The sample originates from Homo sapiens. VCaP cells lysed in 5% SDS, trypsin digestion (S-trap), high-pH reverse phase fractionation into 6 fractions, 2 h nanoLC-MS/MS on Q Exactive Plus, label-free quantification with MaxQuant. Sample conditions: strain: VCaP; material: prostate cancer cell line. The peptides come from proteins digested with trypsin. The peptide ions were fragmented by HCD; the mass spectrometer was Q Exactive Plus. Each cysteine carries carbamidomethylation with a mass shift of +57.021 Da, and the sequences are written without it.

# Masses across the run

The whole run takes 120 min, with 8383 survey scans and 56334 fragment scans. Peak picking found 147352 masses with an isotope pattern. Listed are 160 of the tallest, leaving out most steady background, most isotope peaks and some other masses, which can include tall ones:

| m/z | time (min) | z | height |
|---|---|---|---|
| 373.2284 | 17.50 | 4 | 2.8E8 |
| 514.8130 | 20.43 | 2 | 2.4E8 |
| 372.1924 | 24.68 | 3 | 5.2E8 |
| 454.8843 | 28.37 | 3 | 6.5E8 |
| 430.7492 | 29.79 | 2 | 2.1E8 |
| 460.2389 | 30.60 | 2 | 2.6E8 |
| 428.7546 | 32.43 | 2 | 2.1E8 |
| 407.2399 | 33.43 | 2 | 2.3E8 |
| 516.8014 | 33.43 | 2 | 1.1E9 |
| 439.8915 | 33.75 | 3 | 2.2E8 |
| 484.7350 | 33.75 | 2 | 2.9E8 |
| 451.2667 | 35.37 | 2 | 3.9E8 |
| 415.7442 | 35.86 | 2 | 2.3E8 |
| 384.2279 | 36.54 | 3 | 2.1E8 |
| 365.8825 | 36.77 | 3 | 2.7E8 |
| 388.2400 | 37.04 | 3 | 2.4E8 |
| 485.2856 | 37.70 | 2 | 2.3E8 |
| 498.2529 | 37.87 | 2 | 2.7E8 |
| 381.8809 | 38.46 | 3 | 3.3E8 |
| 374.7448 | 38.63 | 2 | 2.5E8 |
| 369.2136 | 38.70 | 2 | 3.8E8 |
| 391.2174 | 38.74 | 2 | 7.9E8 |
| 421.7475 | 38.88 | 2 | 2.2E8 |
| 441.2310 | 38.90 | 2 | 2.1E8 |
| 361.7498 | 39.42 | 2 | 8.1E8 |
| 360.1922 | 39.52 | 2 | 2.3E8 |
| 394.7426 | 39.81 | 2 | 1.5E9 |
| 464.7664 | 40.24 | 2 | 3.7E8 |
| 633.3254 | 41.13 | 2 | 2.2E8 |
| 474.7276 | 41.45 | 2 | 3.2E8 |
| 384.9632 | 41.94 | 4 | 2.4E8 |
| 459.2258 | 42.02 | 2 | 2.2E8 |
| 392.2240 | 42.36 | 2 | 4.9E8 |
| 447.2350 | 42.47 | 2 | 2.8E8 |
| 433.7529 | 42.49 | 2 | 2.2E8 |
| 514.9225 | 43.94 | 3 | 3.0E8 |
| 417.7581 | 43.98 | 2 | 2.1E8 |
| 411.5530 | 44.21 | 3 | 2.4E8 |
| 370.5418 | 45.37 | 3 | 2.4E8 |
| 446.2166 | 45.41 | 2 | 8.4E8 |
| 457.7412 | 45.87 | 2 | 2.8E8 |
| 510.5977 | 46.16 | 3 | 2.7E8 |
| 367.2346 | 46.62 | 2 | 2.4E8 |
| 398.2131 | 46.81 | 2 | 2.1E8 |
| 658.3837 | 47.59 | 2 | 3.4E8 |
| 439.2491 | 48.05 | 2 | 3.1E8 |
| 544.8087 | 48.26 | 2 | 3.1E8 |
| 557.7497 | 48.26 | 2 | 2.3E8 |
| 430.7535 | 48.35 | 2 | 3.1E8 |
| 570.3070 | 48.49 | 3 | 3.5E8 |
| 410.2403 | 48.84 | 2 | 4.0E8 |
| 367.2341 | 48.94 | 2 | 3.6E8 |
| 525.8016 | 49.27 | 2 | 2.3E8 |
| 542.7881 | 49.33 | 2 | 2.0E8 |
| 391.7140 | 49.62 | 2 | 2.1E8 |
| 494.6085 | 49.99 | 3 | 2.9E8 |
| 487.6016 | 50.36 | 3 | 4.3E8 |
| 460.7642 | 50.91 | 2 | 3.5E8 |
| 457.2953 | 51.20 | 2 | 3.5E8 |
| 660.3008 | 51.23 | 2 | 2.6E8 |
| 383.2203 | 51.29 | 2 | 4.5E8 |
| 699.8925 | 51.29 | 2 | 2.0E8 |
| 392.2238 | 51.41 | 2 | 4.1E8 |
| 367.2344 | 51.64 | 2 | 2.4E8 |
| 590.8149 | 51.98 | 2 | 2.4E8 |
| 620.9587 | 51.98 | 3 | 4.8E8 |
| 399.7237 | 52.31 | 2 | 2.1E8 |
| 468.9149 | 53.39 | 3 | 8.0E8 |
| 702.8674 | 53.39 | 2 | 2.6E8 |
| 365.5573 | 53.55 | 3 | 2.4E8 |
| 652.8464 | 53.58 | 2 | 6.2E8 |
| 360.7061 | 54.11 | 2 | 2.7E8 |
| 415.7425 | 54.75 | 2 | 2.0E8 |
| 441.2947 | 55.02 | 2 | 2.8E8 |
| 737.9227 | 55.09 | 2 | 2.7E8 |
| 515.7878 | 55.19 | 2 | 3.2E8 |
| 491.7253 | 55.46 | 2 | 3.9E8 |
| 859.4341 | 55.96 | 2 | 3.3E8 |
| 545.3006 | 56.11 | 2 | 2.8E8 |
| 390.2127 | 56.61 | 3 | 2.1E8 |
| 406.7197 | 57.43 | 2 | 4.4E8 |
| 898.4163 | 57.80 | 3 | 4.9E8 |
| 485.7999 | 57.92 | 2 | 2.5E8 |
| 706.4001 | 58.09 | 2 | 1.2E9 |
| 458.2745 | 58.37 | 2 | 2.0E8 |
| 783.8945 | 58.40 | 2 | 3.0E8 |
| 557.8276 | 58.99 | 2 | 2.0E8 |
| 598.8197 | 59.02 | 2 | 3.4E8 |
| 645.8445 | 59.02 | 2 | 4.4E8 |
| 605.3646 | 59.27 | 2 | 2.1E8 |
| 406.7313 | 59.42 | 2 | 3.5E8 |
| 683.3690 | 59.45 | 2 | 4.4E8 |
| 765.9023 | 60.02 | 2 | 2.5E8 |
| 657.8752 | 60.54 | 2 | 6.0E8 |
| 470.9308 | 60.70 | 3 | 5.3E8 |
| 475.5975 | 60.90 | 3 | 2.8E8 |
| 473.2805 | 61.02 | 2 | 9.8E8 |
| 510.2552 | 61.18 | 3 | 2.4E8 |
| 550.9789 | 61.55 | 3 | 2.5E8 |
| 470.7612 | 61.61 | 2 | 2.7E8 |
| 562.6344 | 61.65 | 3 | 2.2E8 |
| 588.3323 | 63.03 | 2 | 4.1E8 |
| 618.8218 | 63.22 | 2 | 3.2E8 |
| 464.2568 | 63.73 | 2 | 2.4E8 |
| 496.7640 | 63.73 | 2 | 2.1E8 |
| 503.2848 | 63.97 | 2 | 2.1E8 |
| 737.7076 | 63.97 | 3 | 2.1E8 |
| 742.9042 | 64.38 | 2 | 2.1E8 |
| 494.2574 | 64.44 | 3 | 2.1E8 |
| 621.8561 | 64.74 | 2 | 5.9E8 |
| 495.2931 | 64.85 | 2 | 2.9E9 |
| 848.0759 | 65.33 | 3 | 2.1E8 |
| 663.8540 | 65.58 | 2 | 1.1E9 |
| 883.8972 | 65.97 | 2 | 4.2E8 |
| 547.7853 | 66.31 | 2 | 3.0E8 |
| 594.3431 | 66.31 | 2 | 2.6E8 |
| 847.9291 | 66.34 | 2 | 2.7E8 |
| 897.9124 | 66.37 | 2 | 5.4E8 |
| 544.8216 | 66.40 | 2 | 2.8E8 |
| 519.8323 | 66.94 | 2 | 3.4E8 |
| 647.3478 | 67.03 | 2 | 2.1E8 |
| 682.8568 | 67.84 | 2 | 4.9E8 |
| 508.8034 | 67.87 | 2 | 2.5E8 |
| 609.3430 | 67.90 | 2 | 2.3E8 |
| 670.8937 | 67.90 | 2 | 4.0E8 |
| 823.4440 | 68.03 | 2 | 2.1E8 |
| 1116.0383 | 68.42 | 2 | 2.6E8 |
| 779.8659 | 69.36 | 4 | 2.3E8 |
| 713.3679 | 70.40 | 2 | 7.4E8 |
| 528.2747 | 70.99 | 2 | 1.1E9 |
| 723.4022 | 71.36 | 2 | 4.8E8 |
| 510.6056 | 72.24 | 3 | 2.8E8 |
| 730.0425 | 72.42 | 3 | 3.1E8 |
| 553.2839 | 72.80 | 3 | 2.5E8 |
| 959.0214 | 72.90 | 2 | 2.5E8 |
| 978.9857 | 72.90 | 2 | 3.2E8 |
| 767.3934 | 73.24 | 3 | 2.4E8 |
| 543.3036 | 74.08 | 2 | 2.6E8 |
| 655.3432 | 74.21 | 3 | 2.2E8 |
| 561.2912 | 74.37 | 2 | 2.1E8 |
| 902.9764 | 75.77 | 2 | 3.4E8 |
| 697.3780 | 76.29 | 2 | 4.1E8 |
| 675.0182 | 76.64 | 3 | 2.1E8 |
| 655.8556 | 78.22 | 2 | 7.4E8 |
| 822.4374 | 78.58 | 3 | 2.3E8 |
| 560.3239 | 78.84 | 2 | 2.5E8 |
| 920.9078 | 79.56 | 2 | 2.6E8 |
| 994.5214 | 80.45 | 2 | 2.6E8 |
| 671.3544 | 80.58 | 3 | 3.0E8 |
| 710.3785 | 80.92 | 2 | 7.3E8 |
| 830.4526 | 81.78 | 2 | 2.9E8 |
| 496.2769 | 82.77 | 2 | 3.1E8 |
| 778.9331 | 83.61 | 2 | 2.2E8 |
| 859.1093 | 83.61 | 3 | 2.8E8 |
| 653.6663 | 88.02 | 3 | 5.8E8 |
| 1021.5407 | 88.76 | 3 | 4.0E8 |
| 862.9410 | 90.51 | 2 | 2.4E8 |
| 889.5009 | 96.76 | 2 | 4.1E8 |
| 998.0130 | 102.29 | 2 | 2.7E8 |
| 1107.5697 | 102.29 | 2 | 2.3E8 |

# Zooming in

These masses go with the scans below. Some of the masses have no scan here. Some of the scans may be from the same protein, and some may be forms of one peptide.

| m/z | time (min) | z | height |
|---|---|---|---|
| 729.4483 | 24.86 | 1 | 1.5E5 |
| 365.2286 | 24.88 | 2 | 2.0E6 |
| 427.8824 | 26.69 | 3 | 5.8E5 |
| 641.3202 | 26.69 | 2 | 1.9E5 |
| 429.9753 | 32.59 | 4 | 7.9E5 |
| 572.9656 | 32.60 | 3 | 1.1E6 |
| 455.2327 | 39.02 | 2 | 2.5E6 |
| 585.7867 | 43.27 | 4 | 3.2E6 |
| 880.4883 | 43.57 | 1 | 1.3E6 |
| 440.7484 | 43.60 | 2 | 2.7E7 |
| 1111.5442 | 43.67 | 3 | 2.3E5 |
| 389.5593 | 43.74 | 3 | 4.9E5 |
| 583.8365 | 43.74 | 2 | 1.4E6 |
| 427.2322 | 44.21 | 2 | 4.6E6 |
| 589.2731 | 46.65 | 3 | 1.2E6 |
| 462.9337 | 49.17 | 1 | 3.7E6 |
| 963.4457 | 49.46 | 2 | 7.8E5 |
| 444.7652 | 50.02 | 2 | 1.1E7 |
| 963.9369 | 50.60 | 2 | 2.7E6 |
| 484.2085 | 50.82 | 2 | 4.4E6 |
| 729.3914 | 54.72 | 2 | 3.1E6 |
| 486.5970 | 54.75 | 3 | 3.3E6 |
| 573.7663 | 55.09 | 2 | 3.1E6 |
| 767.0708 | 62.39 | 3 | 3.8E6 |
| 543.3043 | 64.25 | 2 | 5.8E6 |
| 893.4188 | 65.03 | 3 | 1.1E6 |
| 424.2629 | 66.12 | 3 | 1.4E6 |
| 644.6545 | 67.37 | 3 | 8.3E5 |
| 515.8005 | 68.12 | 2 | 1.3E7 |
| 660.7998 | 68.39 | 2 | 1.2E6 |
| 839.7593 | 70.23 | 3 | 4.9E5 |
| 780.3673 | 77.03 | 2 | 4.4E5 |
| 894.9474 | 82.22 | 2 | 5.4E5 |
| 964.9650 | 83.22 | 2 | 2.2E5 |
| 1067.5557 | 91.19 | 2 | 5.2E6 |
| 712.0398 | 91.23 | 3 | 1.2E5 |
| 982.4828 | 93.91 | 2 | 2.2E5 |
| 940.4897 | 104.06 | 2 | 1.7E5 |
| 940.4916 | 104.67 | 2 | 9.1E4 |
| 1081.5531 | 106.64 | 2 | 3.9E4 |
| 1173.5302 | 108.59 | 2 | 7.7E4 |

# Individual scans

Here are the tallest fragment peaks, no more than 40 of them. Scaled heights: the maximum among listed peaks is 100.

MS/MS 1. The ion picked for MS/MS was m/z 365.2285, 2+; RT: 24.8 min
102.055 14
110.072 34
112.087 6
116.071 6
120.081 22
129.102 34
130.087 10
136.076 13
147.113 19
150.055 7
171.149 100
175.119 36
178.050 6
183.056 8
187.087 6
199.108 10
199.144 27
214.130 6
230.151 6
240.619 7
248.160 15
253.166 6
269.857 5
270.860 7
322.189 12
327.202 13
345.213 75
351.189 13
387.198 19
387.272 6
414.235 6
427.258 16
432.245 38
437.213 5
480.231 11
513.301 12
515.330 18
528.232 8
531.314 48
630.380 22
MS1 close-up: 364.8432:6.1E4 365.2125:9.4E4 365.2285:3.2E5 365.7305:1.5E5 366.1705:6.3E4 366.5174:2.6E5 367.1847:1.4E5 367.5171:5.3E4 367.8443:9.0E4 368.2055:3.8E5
Best candidate: VVVSPTK
Posterior probability: 0.99
From: Nucleolin (NCL, P19338)
Ions assigned: 147.113 (y1); 248.160 (y2); 345.213 (y3); 432.245 (y4); 531.314 (y5); 630.380 (y6); 199.144 (b2); 129.102 (y1-H2O); 130.087 (y1-NH3); 230.151 (y2-H2O); 327.202 (y3-H2O); 414.235 (y4-H2O); 513.301 (y5-H2O); 171.149 (a2); 199.108 (internal-PT)

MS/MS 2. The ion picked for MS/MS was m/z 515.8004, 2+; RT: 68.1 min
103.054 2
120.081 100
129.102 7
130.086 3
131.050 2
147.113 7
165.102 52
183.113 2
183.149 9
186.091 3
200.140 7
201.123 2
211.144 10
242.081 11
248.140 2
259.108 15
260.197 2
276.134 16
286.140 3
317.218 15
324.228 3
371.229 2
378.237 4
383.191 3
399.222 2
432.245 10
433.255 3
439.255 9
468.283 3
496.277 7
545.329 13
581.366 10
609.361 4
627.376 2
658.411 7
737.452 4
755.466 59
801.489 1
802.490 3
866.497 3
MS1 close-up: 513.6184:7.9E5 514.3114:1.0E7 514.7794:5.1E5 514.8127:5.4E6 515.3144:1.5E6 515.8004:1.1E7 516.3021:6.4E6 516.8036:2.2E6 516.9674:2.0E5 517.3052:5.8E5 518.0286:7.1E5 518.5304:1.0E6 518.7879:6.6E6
Best candidate: FQPLLDGLK
Posterior probability: 0.99
From: Protein diaphanous homolog 1 (DIAPH1, O60610)
Ions assigned: 147.113 (y1); 260.197 (y2); 317.218 (y3); 432.245 (y4); 545.329 (y5); 658.411 (y6); 755.466 (y7); 378.237 (y7 2+); 276.134 (b2); 129.102 (y1-H2O); 130.086 (y1-NH3); 737.452 (y7-H2O); 866.497 (y8-NH3); 259.108 (b2-NH3); 248.140 (a2); 183.149 (internal-PL-CO); 211.144 (internal-PL); 286.140 (internal-LDG); 324.228 (internal-PLL); 399.222 (internal-LLDG); 439.255 (internal-PLLD); 496.277 (internal-PLLDG); 609.361 (internal-PLLDGL); 120.081 (imm F)

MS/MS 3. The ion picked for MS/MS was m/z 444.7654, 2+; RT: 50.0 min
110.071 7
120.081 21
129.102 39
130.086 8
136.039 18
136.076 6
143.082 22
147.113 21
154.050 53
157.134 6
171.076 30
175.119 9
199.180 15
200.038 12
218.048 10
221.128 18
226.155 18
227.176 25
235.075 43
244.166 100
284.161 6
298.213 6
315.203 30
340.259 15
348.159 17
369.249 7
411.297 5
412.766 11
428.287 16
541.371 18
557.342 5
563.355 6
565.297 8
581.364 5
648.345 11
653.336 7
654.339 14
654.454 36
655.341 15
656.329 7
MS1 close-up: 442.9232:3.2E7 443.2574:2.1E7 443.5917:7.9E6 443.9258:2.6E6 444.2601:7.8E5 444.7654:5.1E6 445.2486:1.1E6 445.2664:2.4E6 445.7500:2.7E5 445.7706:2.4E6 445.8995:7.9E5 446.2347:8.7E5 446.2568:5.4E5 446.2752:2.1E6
Best candidate: SM[Oxidation]LLLAPK
Posterior probability: 0.99
From: N-terminal kinase-like protein (SCYL1, Q96KG9)
Ions assigned: 147.113 (y1); 244.166 (y2); 315.203 (y3); 428.287 (y4); 541.371 (y5); 654.454 (y6); 235.075 (b2); 348.159 (b3); 129.102 (y1-H2O); 130.086 (y1-NH3); 226.155 (y2-H2O); 171.076 (b2-CH4SO); 284.161 (b3-CH4SO); 581.364 (b6-CH4SO); 412.766 (parent-CH4SO 2+); 298.213 (internal-LLA); 340.259 (internal-LLL); 411.297 (internal-LLLA)

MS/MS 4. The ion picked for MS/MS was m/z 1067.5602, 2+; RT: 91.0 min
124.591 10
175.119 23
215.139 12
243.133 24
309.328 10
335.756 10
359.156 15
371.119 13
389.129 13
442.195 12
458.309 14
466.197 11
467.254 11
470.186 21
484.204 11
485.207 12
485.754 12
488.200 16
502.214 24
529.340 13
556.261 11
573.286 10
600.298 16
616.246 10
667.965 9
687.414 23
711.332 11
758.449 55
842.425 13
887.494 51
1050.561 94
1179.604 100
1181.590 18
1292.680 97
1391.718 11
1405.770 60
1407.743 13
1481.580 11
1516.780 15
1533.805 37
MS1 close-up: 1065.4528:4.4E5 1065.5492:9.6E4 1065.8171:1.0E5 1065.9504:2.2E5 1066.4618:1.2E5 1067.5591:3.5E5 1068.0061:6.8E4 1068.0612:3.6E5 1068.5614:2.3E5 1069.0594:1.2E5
Best candidate: LEGSDVQLLEYEASAAGLIR
Posterior probability: 0.99
From: Dipeptidyl peptidase 3 (DPP3, Q9NY33)
Ions assigned: 175.119 (y1); 458.309 (y4); 529.340 (y5); 687.414 (y7); 758.449 (y8); 887.494 (y9); 1050.561 (y10); 1179.604 (y11); 1292.680 (y12); 1405.770 (y13); 1533.805 (y14); 243.133 (b2); 502.214 (b5); 842.425 (b8); 1516.780 (y14-NH3); 484.204 (b5-H2O); 711.332 (b7-H2O); 215.139 (a2); 359.156 (internal-GSDV); 389.129 (internal-EGSD)

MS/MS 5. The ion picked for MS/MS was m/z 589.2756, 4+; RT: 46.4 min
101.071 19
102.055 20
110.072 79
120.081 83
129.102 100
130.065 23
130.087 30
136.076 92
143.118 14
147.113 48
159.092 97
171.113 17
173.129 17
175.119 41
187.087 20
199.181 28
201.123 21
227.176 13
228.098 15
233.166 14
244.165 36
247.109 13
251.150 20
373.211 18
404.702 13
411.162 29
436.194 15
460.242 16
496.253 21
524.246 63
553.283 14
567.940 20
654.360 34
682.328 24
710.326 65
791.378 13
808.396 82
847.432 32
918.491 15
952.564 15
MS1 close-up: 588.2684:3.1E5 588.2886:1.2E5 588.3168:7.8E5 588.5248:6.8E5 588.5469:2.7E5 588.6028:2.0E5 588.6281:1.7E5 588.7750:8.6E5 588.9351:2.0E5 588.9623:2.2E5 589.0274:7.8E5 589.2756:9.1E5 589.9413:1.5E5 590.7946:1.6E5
Best candidate: HGTDLWIDNM[Oxidation]SSAVPNHSPEK at M+3
Posterior probability: 0.90
From: ADP-ribosylation factor GTPase-activating protein 2 (ARFGAP2, Q8N6H7)
Ions assigned: 147.113 (y1); 373.211 (y3); 460.242 (y4); 808.396 (y7); 404.702 (y7 2+); 411.162 (b4); 524.246 (b5); 710.326 (b6); 129.102 (y1-H2O); 130.087 (y1-NH3); 791.378 (y7-NH3); 496.253 (a5); 682.328 (a6); 143.118 (internal-AV-CO); 171.113 (internal-AV); 436.194 (internal-PNHS); 102.055 (imm E); 110.072 (imm H); 159.092 (imm W)

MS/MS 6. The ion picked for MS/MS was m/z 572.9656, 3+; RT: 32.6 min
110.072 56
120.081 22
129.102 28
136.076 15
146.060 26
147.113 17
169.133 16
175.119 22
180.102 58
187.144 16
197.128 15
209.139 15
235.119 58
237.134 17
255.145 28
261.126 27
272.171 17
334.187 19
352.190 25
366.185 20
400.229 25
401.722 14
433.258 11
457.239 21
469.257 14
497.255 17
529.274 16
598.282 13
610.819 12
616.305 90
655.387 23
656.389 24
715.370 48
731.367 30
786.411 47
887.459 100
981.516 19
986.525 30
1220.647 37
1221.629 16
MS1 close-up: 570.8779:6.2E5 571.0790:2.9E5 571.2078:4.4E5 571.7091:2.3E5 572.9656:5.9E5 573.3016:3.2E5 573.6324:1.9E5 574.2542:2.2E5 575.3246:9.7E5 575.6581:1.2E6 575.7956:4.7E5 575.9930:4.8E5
Best candidate: IM[Oxidation]VHPHVTAVSEQPR
Posterior probability: 0.99
From: Msx2-interacting protein (SPEN, Q96T58)
Ions assigned: 175.119 (y1); 272.171 (y2); 400.229 (y3); 529.274 (y4); 616.305 (y5); 715.370 (y6); 786.411 (y7); 887.459 (y8); 986.525 (y9); 1220.647 (y11); 610.819 (y11 2+); 261.126 (b2); 497.255 (b4); 731.367 (b6); 366.185 (b6 2+); 255.145 (y2-NH3); 197.128 (b2-CH4SO); 433.258 (b4-CH4SO); 457.239 (b8-H2O 2+); 469.257 (a4); 209.139 (internal-VH-CO); 235.119 (internal-HP); 237.134 (internal-VH); 334.187 (internal-VHP); 110.072 (imm H)

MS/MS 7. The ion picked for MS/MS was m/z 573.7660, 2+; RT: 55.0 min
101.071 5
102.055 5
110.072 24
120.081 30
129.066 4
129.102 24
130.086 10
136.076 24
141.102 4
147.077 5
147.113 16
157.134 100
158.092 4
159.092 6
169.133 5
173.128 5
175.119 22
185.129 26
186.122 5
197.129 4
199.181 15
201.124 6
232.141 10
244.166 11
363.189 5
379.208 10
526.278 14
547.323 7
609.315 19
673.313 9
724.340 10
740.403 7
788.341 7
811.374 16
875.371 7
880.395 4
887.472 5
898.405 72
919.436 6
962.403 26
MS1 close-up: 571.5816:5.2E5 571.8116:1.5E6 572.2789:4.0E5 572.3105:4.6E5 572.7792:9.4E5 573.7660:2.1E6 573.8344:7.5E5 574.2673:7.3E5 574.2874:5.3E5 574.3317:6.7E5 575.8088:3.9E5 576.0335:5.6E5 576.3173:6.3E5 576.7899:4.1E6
Best candidate: AISSDM[Oxidation]FFGR
Posterior probability: 0.90
Lower-ranked matches: AISSDMYFGR (prob. 0.05)
More than one sequence is compatible with the scan.
From: ADP-ribosylation factor GTPase-activating protein 2 (ARFGAP2, Q8N6H7)
Ions assigned for the first candidate: 175.119 (y1); 232.141 (y2); 379.208 (y3); 526.278 (y4); 673.313 (y5); 788.341 (y6); 875.371 (y7); 962.403 (y8); 185.129 (b2); 158.092 (y1-NH3); 609.315 (y5-CH4SO); 724.340 (y6-CH4SO); 811.374 (y7-CH4SO); 898.405 (y8-CH4SO); 157.134 (a2); 244.166 (a3); 173.128 (internal-IS-CO); 201.124 (internal-IS); 120.081 (imm F)

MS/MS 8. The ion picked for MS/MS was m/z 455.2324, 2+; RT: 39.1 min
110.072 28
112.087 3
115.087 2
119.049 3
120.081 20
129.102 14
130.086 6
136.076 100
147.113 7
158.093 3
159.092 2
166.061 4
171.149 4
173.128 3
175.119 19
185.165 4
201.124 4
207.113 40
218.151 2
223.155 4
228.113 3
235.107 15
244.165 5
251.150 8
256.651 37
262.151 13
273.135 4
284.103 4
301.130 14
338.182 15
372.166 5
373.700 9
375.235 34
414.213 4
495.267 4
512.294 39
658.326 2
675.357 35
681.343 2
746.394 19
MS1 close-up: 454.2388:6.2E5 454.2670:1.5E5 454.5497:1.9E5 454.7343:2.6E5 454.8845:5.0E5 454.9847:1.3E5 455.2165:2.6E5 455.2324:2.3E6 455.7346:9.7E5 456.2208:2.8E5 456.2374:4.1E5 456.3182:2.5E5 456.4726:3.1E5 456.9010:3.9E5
Best candidate: YAYHLSR
Posterior probability: 0.99
From: Dipeptidyl peptidase 3 (DPP3, Q9NY33)
Ions assigned: 175.119 (y1); 262.151 (y2); 375.235 (y3); 512.294 (y4); 256.651 (y4 2+); 675.357 (y5); 338.182 (y5 2+); 746.394 (y6); 373.700 (y6 2+); 235.107 (b2); 158.093 (y1-NH3); 495.267 (y4-NH3); 658.326 (y5-NH3); 207.113 (a2); 173.128 (internal-LS-CO); 201.124 (internal-LS); 223.155 (internal-HL-CO); 251.150 (internal-HL); 273.135 (internal-YH-CO); 301.130 (internal-YH); 372.166 (internal-AYH); 414.213 (internal-YHL); 110.072 (imm H); 112.087 (imm R-NH3); 136.076 (imm Y)

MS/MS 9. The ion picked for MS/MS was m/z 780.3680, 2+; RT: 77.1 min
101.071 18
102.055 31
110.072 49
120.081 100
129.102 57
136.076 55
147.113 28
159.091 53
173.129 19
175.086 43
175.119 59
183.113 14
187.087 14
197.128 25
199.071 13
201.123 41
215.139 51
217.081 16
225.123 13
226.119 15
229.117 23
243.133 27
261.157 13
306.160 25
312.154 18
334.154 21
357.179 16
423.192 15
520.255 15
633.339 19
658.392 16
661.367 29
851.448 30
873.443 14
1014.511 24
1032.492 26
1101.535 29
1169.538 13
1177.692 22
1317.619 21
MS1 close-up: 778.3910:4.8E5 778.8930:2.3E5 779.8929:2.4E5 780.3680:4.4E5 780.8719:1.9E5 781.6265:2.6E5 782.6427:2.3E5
Best candidate: ELSESYAFLMVDR
Posterior probability: 0.90
From: Protein TASOR (TASOR, Q9UK61)
Ions assigned: 175.119 (y1); 520.255 (y4); 633.339 (y5); 851.448 (y7); 1014.511 (y8); 1101.535 (y9); 1317.619 (y11); 243.133 (b2); 225.123 (b2-H2O); 312.154 (b3-H2O); 102.055 (a1); 215.139 (a2); 173.129 (internal-LS-CO); 183.113 (internal-LS-H2O); 199.071 (internal-SE-H2O); 201.123 (internal-LS); 217.081 (internal-SE); 120.081 (imm F); 136.076 (imm Y)

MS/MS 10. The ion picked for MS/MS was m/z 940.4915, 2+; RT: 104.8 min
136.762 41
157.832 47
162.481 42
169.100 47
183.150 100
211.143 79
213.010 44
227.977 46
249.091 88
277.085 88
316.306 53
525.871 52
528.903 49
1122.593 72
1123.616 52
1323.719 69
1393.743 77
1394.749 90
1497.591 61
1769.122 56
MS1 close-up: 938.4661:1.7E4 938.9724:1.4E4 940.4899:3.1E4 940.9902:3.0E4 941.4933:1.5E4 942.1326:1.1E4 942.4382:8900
Best candidate: M[Oxidation]EPLATVESLEQYLLK
Posterior probability: 0.60
From: E3 ubiquitin-protein ligase HECTD1 (HECTD1, Q9ULT8), if the peptide is right
Ions assigned: 1122.593 (y9); 1393.743 (y12); 277.085 (b2); 249.091 (a2); 1394.749 (y12 M+1)

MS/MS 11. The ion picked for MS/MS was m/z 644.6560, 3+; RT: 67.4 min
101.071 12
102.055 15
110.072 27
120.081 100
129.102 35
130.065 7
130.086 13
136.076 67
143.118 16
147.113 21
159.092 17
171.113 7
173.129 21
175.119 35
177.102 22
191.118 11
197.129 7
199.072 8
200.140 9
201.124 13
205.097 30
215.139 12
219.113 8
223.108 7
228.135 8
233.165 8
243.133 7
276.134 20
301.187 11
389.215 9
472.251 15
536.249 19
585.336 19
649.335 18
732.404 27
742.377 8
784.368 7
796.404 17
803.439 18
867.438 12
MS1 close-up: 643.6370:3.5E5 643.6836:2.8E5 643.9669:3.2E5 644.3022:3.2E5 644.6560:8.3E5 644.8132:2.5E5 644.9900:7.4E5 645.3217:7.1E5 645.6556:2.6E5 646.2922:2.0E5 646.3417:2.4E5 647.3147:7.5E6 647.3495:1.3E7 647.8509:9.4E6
Best candidate: LDKELSESYAFLM[Oxidation]VDR
Posterior probability: 0.90
From: Protein TASOR (TASOR, Q9UK61)
Ions assigned: 175.119 (y1); 389.215 (y3); 536.249 (y4); 649.335 (y5); 796.404 (y6); 867.438 (y7); 472.251 (y4-CH4SO); 585.336 (y5-CH4SO); 732.404 (y6-CH4SO); 803.439 (y7-CH4SO); 201.124 (a2); 102.055 (imm E); 120.081 (imm F); 136.076 (imm Y)

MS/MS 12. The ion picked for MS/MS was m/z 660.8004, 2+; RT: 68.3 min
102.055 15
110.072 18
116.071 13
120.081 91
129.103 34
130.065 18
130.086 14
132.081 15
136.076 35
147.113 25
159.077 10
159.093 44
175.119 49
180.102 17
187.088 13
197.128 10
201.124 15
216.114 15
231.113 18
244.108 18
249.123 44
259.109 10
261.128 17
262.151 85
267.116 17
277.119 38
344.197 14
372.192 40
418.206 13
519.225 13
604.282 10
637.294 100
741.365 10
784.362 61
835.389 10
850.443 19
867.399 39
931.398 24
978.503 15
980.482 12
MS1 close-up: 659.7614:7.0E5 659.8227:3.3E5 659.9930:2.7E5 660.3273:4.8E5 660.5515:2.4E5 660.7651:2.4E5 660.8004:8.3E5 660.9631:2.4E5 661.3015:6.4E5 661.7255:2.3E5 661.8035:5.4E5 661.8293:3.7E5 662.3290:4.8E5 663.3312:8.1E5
Best candidate: EFIM[Oxidation]FPYDSR
Posterior probability: 0.99
From: Protein TASOR (TASOR, Q9UK61)
Ions assigned: 175.119 (y1); 262.151 (y2); 637.294 (y5); 784.362 (y6); 931.398 (y7); 277.119 (b2); 867.399 (y7-CH4SO); 980.482 (y8-CH4SO); 259.109 (b2-H2O); 372.192 (b3-H2O); 519.225 (b4-H2O); 102.055 (a1); 249.123 (a2); 261.128 (internal-IM[Oxidation]); 120.081 (imm F); 136.076 (imm Y)

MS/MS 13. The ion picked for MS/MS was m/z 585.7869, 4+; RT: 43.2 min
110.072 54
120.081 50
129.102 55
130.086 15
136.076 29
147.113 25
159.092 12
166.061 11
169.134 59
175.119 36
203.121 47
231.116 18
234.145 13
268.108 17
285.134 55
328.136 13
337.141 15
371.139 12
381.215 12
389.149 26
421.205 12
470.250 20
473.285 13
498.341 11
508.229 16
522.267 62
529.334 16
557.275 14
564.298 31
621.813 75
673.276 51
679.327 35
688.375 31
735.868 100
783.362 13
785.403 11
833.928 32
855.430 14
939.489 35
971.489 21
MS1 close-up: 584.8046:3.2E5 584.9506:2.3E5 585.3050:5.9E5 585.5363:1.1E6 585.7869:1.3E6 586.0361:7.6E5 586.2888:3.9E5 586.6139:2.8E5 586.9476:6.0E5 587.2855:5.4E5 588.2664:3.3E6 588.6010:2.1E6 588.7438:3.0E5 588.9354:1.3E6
Best candidate: FHPGSM[Oxidation]PVIDDRPADAGSGAGLR at M+1
Posterior probability: 0.99
From: Msx2-interacting protein (SPEN, Q96T58)
Ions assigned: 175.119 (y1); 473.285 (y5); 688.375 (y8); 971.489 (y11); 564.298 (y12 2+); 621.813 (y13 2+); 679.327 (y14 2+); 735.868 (y15 2+); 785.403 (y16 2+); 833.928 (y17 2+); 285.134 (b2); 673.276 (b6); 337.141 (b6 2+); 508.229 (b5-H2O); 328.136 (b6-H2O 2+); 389.149 (internal-PGSM[Oxidation]); 110.072 (imm H); 120.081 (imm F)

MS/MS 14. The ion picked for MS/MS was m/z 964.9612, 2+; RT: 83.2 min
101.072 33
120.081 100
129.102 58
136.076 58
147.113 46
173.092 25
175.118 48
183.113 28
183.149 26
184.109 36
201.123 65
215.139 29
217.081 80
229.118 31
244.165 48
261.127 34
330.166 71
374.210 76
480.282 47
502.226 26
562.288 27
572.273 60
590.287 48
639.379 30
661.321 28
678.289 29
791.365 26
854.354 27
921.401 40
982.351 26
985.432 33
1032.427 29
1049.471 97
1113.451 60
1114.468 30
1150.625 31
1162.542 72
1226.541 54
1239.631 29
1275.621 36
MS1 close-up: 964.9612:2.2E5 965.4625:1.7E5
Best candidate: SELLM[Oxidation]IIQMETQSSM[Oxidation]R
Posterior probability: 0.60
Lower-ranked matches: SELLM[Oxidation]IIQM[Oxidation]ETQSSMR (prob. 0.30)
Localization is not certain.
From: Importin-5 (IPO5, O00410)
Ions assigned for the first candidate: 175.118 (y1); 854.354 (y7); 1113.451 (y9); 1226.541 (y10); 217.081 (b2); 330.166 (b3); 590.287 (b5); 921.401 (y8-CH4SO); 1162.542 (y10-CH4SO); 661.321 (y11-H2O 2+); 791.365 (y13-H2O 2+); 572.273 (b5-H2O); 562.288 (a5); 374.210 (internal-LLM[Oxidation]); 101.072 (imm Q)

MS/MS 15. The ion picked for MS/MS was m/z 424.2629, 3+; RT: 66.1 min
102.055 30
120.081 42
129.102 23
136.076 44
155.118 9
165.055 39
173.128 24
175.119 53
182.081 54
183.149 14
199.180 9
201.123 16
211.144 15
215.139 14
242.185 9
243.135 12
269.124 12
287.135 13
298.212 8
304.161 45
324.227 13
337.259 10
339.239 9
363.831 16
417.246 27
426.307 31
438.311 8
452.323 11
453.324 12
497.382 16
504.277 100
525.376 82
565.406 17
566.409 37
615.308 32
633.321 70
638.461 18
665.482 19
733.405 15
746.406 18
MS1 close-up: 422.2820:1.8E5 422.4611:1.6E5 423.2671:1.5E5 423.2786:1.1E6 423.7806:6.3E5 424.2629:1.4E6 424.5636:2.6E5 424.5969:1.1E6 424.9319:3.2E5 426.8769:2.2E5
Best candidate: KLIAVLESIER
Posterior probability: 0.99
From: E3 ubiquitin-protein ligase HECTD1 (HECTD1, Q9ULT8)
Ions assigned: 175.119 (y1); 304.161 (y2); 417.246 (y3); 504.277 (y4); 633.321 (y5); 746.406 (y6); 242.185 (b2); 426.307 (b4); 525.376 (b5); 638.461 (b6); 287.135 (y2-NH3); 615.308 (y5-H2O); 337.259 (b3-H2O); 497.382 (a5); 173.128 (internal-SI-CO); 201.123 (internal-SI); 215.139 (internal-LE-CO); 243.135 (internal-LE); 298.212 (internal-LIA); 102.055 (imm E)

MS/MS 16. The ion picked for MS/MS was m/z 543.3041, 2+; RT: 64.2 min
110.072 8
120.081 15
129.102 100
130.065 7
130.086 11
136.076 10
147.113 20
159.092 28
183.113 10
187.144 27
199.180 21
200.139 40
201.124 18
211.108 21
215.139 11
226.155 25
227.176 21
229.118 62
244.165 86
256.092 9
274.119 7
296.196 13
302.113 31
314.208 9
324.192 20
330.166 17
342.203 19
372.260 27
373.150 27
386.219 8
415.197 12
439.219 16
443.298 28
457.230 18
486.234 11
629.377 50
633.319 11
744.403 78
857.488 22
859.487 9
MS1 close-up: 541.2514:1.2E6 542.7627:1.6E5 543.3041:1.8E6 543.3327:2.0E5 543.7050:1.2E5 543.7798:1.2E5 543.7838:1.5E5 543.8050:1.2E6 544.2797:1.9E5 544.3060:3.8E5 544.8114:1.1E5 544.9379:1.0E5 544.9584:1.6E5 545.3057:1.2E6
Best candidate: [Formyl]-VTLDWAKPK
Posterior probability: 0.85
From: Nucleolin (NCL, P19338)
Ions assigned: 147.113 (y1); 244.165 (y2); 372.260 (y3); 443.298 (y4); 629.377 (y5); 744.403 (y6); 857.488 (y7); 229.118 (b2); 342.203 (b3); 457.230 (b4); 129.102 (y1-H2O); 130.086 (y1-NH3); 226.155 (y2-H2O); 211.108 (b2-H2O); 324.192 (b3-H2O); 439.219 (b4-H2O); 201.124 (a2); 314.208 (a3); 187.144 (internal-TL-CO); 200.139 (internal-AK); 215.139 (internal-TL); 274.119 (internal-DW-CO); 302.113 (internal-DW); 330.166 (internal-TLD); 373.150 (internal-DWA); 386.219 (internal-WAK); 415.197 (internal-LDW); 486.234 (internal-LDWA); 159.092 (imm W)

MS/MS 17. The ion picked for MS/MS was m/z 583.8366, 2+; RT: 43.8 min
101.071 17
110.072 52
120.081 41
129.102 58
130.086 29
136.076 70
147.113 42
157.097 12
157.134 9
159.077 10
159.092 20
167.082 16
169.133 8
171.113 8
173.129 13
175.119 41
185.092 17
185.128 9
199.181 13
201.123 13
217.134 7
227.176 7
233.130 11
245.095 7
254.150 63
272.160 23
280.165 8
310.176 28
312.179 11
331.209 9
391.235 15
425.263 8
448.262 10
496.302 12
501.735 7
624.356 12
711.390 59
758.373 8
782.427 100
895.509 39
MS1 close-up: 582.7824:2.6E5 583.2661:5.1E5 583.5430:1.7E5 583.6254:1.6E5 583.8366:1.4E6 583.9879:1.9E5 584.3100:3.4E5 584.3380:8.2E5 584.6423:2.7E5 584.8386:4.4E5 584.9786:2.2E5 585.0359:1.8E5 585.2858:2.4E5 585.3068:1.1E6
Best candidate: ASLLASQALHR
Posterior probability: 0.99
From: RNA polymerase II-associated protein 1 (RPAP1, Q9BWH6)
Ions assigned: 175.119 (y1); 312.179 (y2); 425.263 (y3); 496.302 (y4); 624.356 (y5); 711.390 (y6); 782.427 (y7); 895.509 (y8); 448.262 (y8 2+); 159.077 (b2); 272.160 (b3); 254.150 (b3-H2O); 157.134 (internal-LA-CO); 173.129 (internal-SL-CO); 185.128 (internal-LA); 199.181 (internal-LL-CO); 201.123 (internal-SL); 227.176 (internal-LL); 101.071 (imm Q); 110.072 (imm H)

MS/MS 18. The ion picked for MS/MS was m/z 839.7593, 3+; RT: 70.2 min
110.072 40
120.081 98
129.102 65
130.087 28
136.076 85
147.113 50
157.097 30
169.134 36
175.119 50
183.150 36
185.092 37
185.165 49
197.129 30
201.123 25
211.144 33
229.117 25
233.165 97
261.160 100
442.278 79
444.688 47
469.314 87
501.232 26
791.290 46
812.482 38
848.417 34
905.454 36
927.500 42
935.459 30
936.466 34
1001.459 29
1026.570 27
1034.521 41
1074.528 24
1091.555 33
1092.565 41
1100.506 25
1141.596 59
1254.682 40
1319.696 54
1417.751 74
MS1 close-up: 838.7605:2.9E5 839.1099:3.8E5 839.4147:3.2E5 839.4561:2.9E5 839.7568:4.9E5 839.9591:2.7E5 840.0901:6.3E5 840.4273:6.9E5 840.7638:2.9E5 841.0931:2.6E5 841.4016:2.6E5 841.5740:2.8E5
Best candidate: PSSSSSSGNPLVYLDVDANGKPLGR
Posterior probability: 0.90
From: Peptidyl-prolyl cis-trans isomerase F, mitochondrial (PPIF, P30405)
Ions assigned: 175.119 (y1); 442.278 (y4); 812.482 (y8); 927.500 (y9); 1026.570 (y10); 1141.596 (y11); 1254.682 (y12); 1417.751 (y13); 185.092 (b2); 1001.459 (b11); 157.097 (a2); 136.076 (imm Y)

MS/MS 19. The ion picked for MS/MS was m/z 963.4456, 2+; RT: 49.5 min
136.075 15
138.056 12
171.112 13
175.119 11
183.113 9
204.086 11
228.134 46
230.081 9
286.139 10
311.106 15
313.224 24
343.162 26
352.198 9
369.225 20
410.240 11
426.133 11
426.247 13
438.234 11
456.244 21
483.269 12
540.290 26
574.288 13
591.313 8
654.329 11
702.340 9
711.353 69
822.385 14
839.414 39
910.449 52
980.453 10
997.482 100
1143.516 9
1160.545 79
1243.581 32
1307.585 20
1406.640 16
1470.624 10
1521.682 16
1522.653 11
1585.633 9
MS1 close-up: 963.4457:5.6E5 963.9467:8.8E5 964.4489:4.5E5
Best candidate: LGGLDYM[Oxidation]YSAQGNGGGPPR
Posterior probability: 0.99
From: N-terminal kinase-like protein (SCYL1, Q96KG9)
Ions assigned: 175.119 (y1); 369.225 (y3); 426.247 (y4); 483.269 (y5); 540.290 (y6); 654.329 (y7); 711.353 (y8); 839.414 (y9); 910.449 (y10); 997.482 (y11); 1160.545 (y12); 1307.585 (y13); 171.112 (b2); 228.134 (b3); 456.244 (b5); 352.198 (y3-NH3); 822.385 (y9-NH3); 980.453 (y11-NH3); 1143.516 (y12-NH3); 1243.581 (y13-CH4SO); 1406.640 (y14-CH4SO); 438.234 (b5-H2O); 286.139 (internal-GLD); 311.106 (internal-YM[Oxidation]); 343.162 (internal-GGLD); 426.133 (internal-DYM[Oxidation]); 136.075 (imm Y)

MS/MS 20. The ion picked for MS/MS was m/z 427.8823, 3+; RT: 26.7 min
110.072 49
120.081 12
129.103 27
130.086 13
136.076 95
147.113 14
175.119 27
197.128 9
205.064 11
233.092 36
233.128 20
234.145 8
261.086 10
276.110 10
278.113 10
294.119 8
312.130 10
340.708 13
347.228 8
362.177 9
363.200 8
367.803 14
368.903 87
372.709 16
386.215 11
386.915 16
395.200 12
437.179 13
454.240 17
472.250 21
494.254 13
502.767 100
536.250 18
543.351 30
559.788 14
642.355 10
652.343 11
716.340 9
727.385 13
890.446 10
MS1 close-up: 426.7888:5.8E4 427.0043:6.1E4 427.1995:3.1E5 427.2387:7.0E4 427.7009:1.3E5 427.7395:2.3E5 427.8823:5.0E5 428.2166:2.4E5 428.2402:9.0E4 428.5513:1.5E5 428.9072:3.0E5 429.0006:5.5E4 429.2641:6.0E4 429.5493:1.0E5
Best candidate: YNPYTTRPNR
Posterior probability: 0.99
From: Nuclear RNA export factor 1 (NXF1, Q9UBU9)
Ions assigned: 175.119 (y1); 386.215 (y3); 372.709 (y6 2+); 454.240 (y7 2+); 502.767 (y8 2+); 559.788 (y9 2+); 278.113 (b2); 727.385 (y6-NH3); 890.446 (y7-NH3); 494.254 (y8-NH3 2+); 261.086 (b2-NH3); 136.076 (imm Y)

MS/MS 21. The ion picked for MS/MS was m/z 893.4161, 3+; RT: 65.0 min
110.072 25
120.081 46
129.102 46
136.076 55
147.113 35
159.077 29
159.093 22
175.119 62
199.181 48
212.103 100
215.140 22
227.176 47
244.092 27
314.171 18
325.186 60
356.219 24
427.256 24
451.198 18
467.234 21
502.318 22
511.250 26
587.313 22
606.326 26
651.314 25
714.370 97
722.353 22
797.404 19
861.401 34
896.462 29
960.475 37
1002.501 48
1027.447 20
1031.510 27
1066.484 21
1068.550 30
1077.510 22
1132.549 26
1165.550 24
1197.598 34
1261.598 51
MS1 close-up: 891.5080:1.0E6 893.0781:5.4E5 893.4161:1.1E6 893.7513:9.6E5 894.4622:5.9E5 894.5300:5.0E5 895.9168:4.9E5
Best candidate: DAPNLICTPHAAWYSEQASIEM[Oxidation]R at M+2
Posterior probability: 0.90
From: C-terminal-binding protein 1 (CTBP1, Q13363)
Ions assigned: 175.119 (y1); 451.198 (y3); 651.314 (y5); 722.353 (y6); 1066.484 (y9); 511.250 (b5); 1261.598 (b12); 587.313 (y5-CH4SO); 1165.550 (y10-CH4SO); 606.326 (b6-H2O); 159.077 (a2); 325.186 (internal-PNL); 110.072 (imm H); 136.076 (imm Y); 159.093 (imm W)

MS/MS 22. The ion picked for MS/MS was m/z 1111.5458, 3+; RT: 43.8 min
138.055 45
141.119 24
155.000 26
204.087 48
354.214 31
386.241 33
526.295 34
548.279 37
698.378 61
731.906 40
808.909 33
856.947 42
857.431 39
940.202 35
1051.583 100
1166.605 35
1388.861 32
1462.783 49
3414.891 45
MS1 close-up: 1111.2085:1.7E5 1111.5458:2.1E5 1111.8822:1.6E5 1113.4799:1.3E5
Best candidate: ATSPLCTSTASM[Oxidation]VSSSPSTPSNIPQKPSQPAAK at M+1
Posterior probability: 0.60
From: CAP-Gly domain-containing linker protein 1 (CLIP1, P30622), if the peptide is right
Ions assigned: 386.241 (y4); 698.378 (y7); 1051.583 (y10); 526.295 (y10 2+); 1462.783 (y14); 731.906 (y14 2+); 354.214 (internal-PQK)

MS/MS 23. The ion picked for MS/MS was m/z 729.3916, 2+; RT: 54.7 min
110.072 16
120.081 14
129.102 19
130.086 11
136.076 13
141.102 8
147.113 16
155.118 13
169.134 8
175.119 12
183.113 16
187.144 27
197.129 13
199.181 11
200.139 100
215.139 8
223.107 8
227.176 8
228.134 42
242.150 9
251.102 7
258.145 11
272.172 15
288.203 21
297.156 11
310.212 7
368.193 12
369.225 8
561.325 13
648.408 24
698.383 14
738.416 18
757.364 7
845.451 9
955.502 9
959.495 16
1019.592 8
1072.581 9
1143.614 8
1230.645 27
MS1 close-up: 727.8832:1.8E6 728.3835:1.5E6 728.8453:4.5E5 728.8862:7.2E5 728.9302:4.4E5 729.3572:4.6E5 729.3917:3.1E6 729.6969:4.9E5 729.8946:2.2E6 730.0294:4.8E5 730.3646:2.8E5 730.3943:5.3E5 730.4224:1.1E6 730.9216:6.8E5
Best candidate: NISAINFHSVVEK
Posterior probability: 0.99
From: Protein TASOR (TASOR, Q9UK61)
Ions assigned: 147.113 (y1); 561.325 (y5); 698.383 (y6); 845.451 (y7); 959.495 (y8); 1072.581 (y9); 1143.614 (y10); 1230.645 (y11); 228.134 (b2); 129.102 (y1-H2O); 130.086 (y1-NH3); 258.145 (y2-H2O); 297.156 (b3-H2O); 368.193 (b4-H2O); 200.139 (a2); 110.072 (imm H); 120.081 (imm F)

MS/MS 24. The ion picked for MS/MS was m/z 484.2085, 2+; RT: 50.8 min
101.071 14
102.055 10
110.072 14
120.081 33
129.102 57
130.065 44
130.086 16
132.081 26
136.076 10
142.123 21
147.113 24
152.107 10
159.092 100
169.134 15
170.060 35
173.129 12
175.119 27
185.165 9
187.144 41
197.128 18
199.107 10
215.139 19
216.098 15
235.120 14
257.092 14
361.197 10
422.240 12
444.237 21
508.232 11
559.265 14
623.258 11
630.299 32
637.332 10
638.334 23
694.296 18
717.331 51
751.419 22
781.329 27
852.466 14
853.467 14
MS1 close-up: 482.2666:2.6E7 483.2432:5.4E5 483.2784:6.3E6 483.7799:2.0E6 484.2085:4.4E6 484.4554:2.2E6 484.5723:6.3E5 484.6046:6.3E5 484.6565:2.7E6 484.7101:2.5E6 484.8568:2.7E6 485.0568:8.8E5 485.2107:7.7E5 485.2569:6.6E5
Best candidate: WSADM[Oxidation]WR
Posterior probability: 0.99
From: N-terminal kinase-like protein (SCYL1, Q96KG9)
Ions assigned: 175.119 (y1); 361.197 (y2); 508.232 (y3); 623.258 (y4); 694.296 (y5); 781.329 (y6); 444.237 (y3-CH4SO); 559.265 (y4-CH4SO); 630.299 (y5-CH4SO); 717.331 (y6-CH4SO); 159.092 (imm W)

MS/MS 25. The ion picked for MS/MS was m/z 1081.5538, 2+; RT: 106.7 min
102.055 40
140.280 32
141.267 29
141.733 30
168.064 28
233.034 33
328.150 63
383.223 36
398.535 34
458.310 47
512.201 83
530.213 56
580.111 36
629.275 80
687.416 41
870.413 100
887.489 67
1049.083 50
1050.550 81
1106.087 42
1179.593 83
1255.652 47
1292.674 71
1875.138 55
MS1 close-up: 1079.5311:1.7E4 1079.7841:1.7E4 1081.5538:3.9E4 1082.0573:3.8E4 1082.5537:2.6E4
Best candidate: [Formyl]-LEGSDVQLLEYEASAAGLIR
Posterior probability: 0.40
From: Dipeptidyl peptidase 3 (DPP3, Q9NY33), if the peptide is right
Ions assigned: 458.310 (y4); 687.416 (y7); 887.489 (y9); 1050.550 (y10); 1179.593 (y11); 1292.674 (y12); 328.150 (b3); 530.213 (b5); 629.275 (b6); 870.413 (b8); 512.201 (b5-H2O); 102.055 (imm E)

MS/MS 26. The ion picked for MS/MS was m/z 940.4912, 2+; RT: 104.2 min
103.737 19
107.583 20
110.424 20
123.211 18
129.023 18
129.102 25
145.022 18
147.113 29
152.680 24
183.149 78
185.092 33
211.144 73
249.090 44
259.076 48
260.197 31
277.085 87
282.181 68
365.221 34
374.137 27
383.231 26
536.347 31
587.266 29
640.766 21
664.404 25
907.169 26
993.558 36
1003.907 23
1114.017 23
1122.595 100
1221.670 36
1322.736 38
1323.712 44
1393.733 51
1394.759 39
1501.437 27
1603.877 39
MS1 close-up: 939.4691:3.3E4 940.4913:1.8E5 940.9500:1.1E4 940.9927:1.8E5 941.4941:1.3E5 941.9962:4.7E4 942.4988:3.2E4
Best candidate: M[Oxidation]EPLATVESLEQYLLK
Posterior probability: 0.99
From: E3 ubiquitin-protein ligase HECTD1 (HECTD1, Q9ULT8)
Ions assigned: 147.113 (y1); 260.197 (y2); 536.347 (y4); 664.404 (y5); 993.558 (y8); 1122.595 (y9); 1221.670 (y10); 1322.736 (y11); 1393.733 (y12); 1603.877 (y14); 277.085 (b2); 374.137 (b3); 129.102 (y1-H2O); 259.076 (b2-H2O); 249.090 (a2); 183.149 (internal-PL-CO); 211.144 (internal-PL); 282.181 (internal-PLA); 383.231 (internal-PLAT)

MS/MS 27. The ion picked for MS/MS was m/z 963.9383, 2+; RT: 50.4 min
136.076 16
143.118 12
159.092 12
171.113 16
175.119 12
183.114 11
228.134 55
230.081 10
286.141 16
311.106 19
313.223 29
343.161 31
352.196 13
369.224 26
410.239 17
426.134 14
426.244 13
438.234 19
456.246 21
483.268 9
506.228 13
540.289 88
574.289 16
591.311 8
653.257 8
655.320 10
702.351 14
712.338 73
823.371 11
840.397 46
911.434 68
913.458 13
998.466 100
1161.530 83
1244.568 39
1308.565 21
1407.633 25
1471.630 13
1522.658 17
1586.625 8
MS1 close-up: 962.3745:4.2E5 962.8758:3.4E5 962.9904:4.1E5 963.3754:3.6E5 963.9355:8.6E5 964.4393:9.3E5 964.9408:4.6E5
Relative to scan 19, this peptide measures about 0.99 Da heavier. The peaks in common include that scan's b2, b3, b5, y1, y3, y4, y5 and y6. Moved by the same mass: that scan's y7 to 655.320, y8 to 712.338, y9 to 840.397, y10 to 911.434, y11 to 998.466.
Best candidate: LGGLDYM[Oxidation]YSAQGN[Deamidated]GGGPPR
Posterior probability: 0.99
From: N-terminal kinase-like protein (SCYL1, Q96KG9)
Ions assigned: 175.119 (y1); 369.224 (y3); 426.244 (y4); 483.268 (y5); 540.289 (y6); 655.320 (y7); 712.338 (y8); 840.397 (y9); 911.434 (y10); 998.466 (y11); 1161.530 (y12); 1308.565 (y13); 1471.630 (y14); 171.113 (b2); 228.134 (b3); 456.246 (b5); 352.196 (y3-NH3); 823.371 (y9-NH3); 1244.568 (y13-CH4SO); 1407.633 (y14-CH4SO); 1522.658 (y15-CH4SO); 438.234 (b5-H2O); 702.351 (b7-CH4SO); 143.118 (a2); 286.141 (internal-GLD); 311.106 (internal-YM[Oxidation]); 343.161 (internal-GGLD); 426.134 (internal-DYM[Oxidation]); 136.076 (imm Y)

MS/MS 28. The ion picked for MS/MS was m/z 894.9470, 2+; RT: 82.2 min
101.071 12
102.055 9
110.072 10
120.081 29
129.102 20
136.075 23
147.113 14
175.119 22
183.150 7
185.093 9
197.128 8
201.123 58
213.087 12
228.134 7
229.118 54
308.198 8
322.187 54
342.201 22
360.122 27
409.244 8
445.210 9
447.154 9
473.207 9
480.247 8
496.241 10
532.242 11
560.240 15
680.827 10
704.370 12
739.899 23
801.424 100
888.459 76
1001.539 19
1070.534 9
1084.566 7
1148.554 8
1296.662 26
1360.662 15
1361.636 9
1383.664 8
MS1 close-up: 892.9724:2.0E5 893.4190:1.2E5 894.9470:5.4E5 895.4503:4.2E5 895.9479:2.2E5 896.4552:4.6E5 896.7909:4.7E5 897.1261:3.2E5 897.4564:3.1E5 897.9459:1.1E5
Best candidate: DILSPDM[Oxidation]ISPPLGDFR
Posterior probability: 0.99
From: Cdc42 effector protein 3 (CDC42EP3, Q9UKI2)
Ions assigned: 175.119 (y1); 322.187 (y2); 704.370 (y6); 801.424 (y7); 888.459 (y8); 1001.539 (y9); 1360.662 (y12); 680.827 (y12 2+); 229.118 (b2); 342.201 (b3); 1296.662 (y12-CH4SO); 201.123 (a2); 185.093 (internal-SP); 213.087 (internal-PD); 308.198 (internal-PPL); 360.122 (internal-PDM[Oxidation]); 445.210 (internal-M[Oxidation]ISP); 447.154 (internal-SPDM[Oxidation]); 473.207 (internal-PDM[Oxidation]I); 480.247 (internal-PPLGD); 560.240 (internal-PDM[Oxidation]IS); 120.081 (imm F)

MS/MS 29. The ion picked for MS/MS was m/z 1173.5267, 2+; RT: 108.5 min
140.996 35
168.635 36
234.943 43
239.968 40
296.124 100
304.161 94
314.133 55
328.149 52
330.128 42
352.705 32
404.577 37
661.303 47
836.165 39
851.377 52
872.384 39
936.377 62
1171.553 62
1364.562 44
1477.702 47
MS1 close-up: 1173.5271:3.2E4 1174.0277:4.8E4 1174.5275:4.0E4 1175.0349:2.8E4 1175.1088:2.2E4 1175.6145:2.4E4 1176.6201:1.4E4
Best candidate: [Acetyl]-ADVDPDTLLEWLQM[Oxidation]GQGDER
Posterior probability: 0.90
From: E3 ubiquitin-protein ligase HECTD1 (HECTD1, Q9ULT8)
Ions assigned: 304.161 (y2); 661.303 (y6); 936.377 (y8); 1477.702 (y12); 328.149 (b3); 872.384 (y8-CH4SO); 1171.553 (y10-CH4SO); 851.377 (b8-H2O); 296.124 (internal-PDT-H2O); 314.133 (internal-PDT); 330.128 (internal-DVD)

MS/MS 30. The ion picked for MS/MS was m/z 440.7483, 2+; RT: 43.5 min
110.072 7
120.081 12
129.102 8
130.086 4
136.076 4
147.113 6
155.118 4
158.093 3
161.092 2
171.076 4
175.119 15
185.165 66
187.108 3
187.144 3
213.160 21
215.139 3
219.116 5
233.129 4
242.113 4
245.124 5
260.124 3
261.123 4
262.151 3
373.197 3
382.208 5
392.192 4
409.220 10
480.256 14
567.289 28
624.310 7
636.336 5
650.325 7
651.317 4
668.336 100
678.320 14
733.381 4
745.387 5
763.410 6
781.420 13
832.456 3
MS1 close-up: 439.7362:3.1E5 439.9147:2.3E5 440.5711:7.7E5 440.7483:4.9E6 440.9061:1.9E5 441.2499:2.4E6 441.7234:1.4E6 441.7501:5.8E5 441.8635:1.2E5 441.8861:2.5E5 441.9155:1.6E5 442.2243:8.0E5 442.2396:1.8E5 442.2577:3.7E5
Best candidate: VLTSAFSR
Posterior probability: 0.99
From: N-terminal kinase-like protein (SCYL1, Q96KG9)
Ions assigned: 175.119 (y1); 262.151 (y2); 409.220 (y3); 480.256 (y4); 567.289 (y5); 668.336 (y6); 781.420 (y7); 213.160 (b2); 158.093 (y1-NH3); 245.124 (y2-NH3); 392.192 (y3-NH3); 650.325 (y6-H2O); 763.410 (y7-H2O); 382.208 (y7-H2O 2+); 185.165 (a2); 187.144 (internal-LT-CO); 215.139 (internal-LT); 242.113 (internal-TSA-H2O); 260.124 (internal-TSA); 120.081 (imm F)

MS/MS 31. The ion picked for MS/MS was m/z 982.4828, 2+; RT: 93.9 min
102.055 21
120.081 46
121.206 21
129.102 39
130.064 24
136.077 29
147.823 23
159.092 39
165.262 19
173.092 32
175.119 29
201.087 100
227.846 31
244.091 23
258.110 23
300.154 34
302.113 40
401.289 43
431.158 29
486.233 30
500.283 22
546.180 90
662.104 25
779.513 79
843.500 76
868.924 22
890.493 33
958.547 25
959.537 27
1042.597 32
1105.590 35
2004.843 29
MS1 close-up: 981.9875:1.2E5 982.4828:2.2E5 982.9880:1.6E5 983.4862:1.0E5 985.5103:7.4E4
Best candidate: AEVWDQEFDPVM[Oxidation]VILR at M+1
Posterior probability: 0.95
From: E3 ubiquitin-protein ligase UBR3 (UBR3, Q6ZT12)
Ions assigned: 175.119 (y1); 401.289 (y3); 843.500 (y7); 958.547 (y8); 1105.590 (y9); 201.087 (b2); 300.154 (b3); 486.233 (b4); 779.513 (y7-CH4SO); 173.092 (a2); 244.091 (internal-DQ); 258.110 (internal-QE); 302.113 (internal-WD); 102.055 (imm E); 120.081 (imm F); 159.092 (imm W)

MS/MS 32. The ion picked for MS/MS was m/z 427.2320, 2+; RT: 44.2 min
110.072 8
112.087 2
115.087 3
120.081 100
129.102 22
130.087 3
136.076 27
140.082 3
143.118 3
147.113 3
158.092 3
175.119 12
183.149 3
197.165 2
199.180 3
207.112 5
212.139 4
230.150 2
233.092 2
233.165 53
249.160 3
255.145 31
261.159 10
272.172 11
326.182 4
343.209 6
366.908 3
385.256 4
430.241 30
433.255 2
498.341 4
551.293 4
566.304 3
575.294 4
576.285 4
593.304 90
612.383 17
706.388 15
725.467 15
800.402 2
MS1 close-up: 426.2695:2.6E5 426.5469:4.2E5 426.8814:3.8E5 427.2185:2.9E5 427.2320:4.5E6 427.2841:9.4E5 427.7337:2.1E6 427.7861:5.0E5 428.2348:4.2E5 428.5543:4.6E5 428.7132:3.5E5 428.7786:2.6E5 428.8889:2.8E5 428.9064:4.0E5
Best candidate: FLYSAPR
Posterior probability: 0.99
From: Protein TASOR (TASOR, Q9UK61)
Ions assigned: 175.119 (y1); 272.172 (y2); 343.209 (y3); 430.241 (y4); 593.304 (y5); 706.388 (y6); 261.159 (b2); 158.092 (y1-NH3); 255.145 (y2-NH3); 326.182 (y3-NH3); 207.112 (y4-NH3 2+); 575.294 (y5-H2O); 233.165 (a2); 112.087 (imm R-NH3); 120.081 (imm F); 136.076 (imm Y)

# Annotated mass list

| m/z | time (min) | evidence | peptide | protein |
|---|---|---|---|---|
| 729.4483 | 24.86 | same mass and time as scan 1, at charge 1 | VVVSPTK | NCL |
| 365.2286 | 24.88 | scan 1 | VVVSPTK | NCL |
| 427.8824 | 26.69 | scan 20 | YNPYTTRPNR | NXF1 |
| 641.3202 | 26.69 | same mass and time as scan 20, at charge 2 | YNPYTTRPNR | NXF1 |
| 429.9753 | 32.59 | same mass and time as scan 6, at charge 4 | IM[Oxidation]VHPHVTAVSEQPR | SPEN |
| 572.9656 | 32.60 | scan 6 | IM[Oxidation]VHPHVTAVSEQPR | SPEN |
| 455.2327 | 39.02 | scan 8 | YAYHLSR | DPP3 |
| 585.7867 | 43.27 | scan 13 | FHPGSM[Oxidation]PVIDDRPADAGSGAGLR at M+1 | SPEN |
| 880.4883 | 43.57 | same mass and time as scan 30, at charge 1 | VLTSAFSR | SCYL1 |
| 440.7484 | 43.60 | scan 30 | VLTSAFSR | SCYL1 |
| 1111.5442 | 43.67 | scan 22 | ATSPLCTSTASM[Oxidation]VSSSPSTPSNIPQKPSQPAAK at M+1 (uncertain) | CLIP1, if the peptide is right |
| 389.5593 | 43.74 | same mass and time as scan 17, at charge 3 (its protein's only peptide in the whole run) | ASLLASQALHR | RPAP1 (rests on one peptide) |
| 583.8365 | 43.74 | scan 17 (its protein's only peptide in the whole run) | ASLLASQALHR | RPAP1 (rests on one peptide) |
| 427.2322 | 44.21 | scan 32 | FLYSAPR | TASOR |
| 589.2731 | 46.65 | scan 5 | HGTDLWIDNM[Oxidation]SSAVPNHSPEK at M+3 | ARFGAP2 |
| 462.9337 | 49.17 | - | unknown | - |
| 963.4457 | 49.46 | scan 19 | LGGLDYM[Oxidation]YSAQGNGGGPPR | SCYL1 |
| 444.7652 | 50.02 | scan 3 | SM[Oxidation]LLLAPK | SCYL1 |
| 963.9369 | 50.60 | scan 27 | LGGLDYM[Oxidation]YSAQGN[Deamidated]GGGPPR | SCYL1 |
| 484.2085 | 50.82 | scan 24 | WSADM[Oxidation]WR | SCYL1 |
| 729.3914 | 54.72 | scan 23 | NISAINFHSVVEK | TASOR |
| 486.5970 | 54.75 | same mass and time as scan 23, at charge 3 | NISAINFHSVVEK | TASOR |
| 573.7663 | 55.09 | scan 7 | AISSDM[Oxidation]FFGR | ARFGAP2 |
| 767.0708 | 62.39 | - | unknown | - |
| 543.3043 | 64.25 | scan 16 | [Formyl]-VTLDWAKPK | NCL |
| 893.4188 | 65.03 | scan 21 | DAPNLICTPHAAWYSEQASIEM[Oxidation]R at M+2 | CTBP1 |
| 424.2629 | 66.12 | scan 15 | KLIAVLESIER | HECTD1 |
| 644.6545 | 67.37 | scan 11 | LDKELSESYAFLM[Oxidation]VDR | TASOR |
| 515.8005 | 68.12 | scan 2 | FQPLLDGLK | DIAPH1 |
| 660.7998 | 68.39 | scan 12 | EFIM[Oxidation]FPYDSR | TASOR |
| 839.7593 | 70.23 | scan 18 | PSSSSSSGNPLVYLDVDANGKPLGR | PPIF |
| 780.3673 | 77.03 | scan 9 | ELSESYAFLMVDR | TASOR |
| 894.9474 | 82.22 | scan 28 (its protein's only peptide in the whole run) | DILSPDM[Oxidation]ISPPLGDFR | CDC42EP3 (rests on one peptide) |
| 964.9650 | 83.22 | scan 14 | SELLM[Oxidation]IIQMETQSSM[Oxidation]R (site uncertain) | IPO5 |
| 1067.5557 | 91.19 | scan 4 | LEGSDVQLLEYEASAAGLIR | DPP3 |
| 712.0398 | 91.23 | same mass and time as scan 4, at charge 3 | LEGSDVQLLEYEASAAGLIR | DPP3 |
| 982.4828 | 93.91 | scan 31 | AEVWDQEFDPVM[Oxidation]VILR at M+1 | UBR3 |
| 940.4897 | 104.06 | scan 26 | M[Oxidation]EPLATVESLEQYLLK | HECTD1 |
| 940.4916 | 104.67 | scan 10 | M[Oxidation]EPLATVESLEQYLLK (uncertain) | HECTD1, if the peptide is right |
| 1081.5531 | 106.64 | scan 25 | [Formyl]-LEGSDVQLLEYEASAAGLIR (only a guess) | DPP3, if the peptide is right |
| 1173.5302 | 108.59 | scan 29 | [Acetyl]-ADVDPDTLLEWLQM[Oxidation]GQGDER | HECTD1 |

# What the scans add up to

- Scans 1 and 16: 2 peptides of Nucleolin (NCL, P19338). These scans cover residues 64-70 and 640-648 of its 710 residues.
- Scans 3, 19, 24, 27 and 30: 4 peptides of N-terminal kinase-like protein (SCYL1, Q96KG9). These scans cover residues 157-175, 201-207, 411-418 and 467-474 of its 808 residues.
- Scans 4 and 8: 2 peptides of Dipeptidyl peptidase 3 (DPP3, Q9NY33). These scans cover residues 33-39 and 679-698 of its 737 residues. Scan 25 may belong here too.
- Scans 5 and 7: 2 peptides of ADP-ribosylation factor GTPase-activating protein 2 (ARFGAP2, Q8N6H7). These scans cover residues 129-149 and 430-439 of its 521 residues.
- Scans 6 and 13: 2 peptides of Msx2-interacting protein (SPEN, Q96T58). These scans cover residues 2785-2807 and 3197-3211 of its 3664 residues.
- Scans 9, 11, 12, 23 and 32: 5 peptides of Protein TASOR (TASOR, Q9UK61). These scans cover residues 173-188, 544-556, 572-581 and 587-593 of its 1670 residues.
- Scans 15, 26 and 29: 3 peptides of E3 ubiquitin-protein ligase HECTD1 (HECTD1, Q9ULT8). These scans cover residues 2-21, 967-977 and 1022-1037 of its 2610 residues. Scan 10 may belong here too.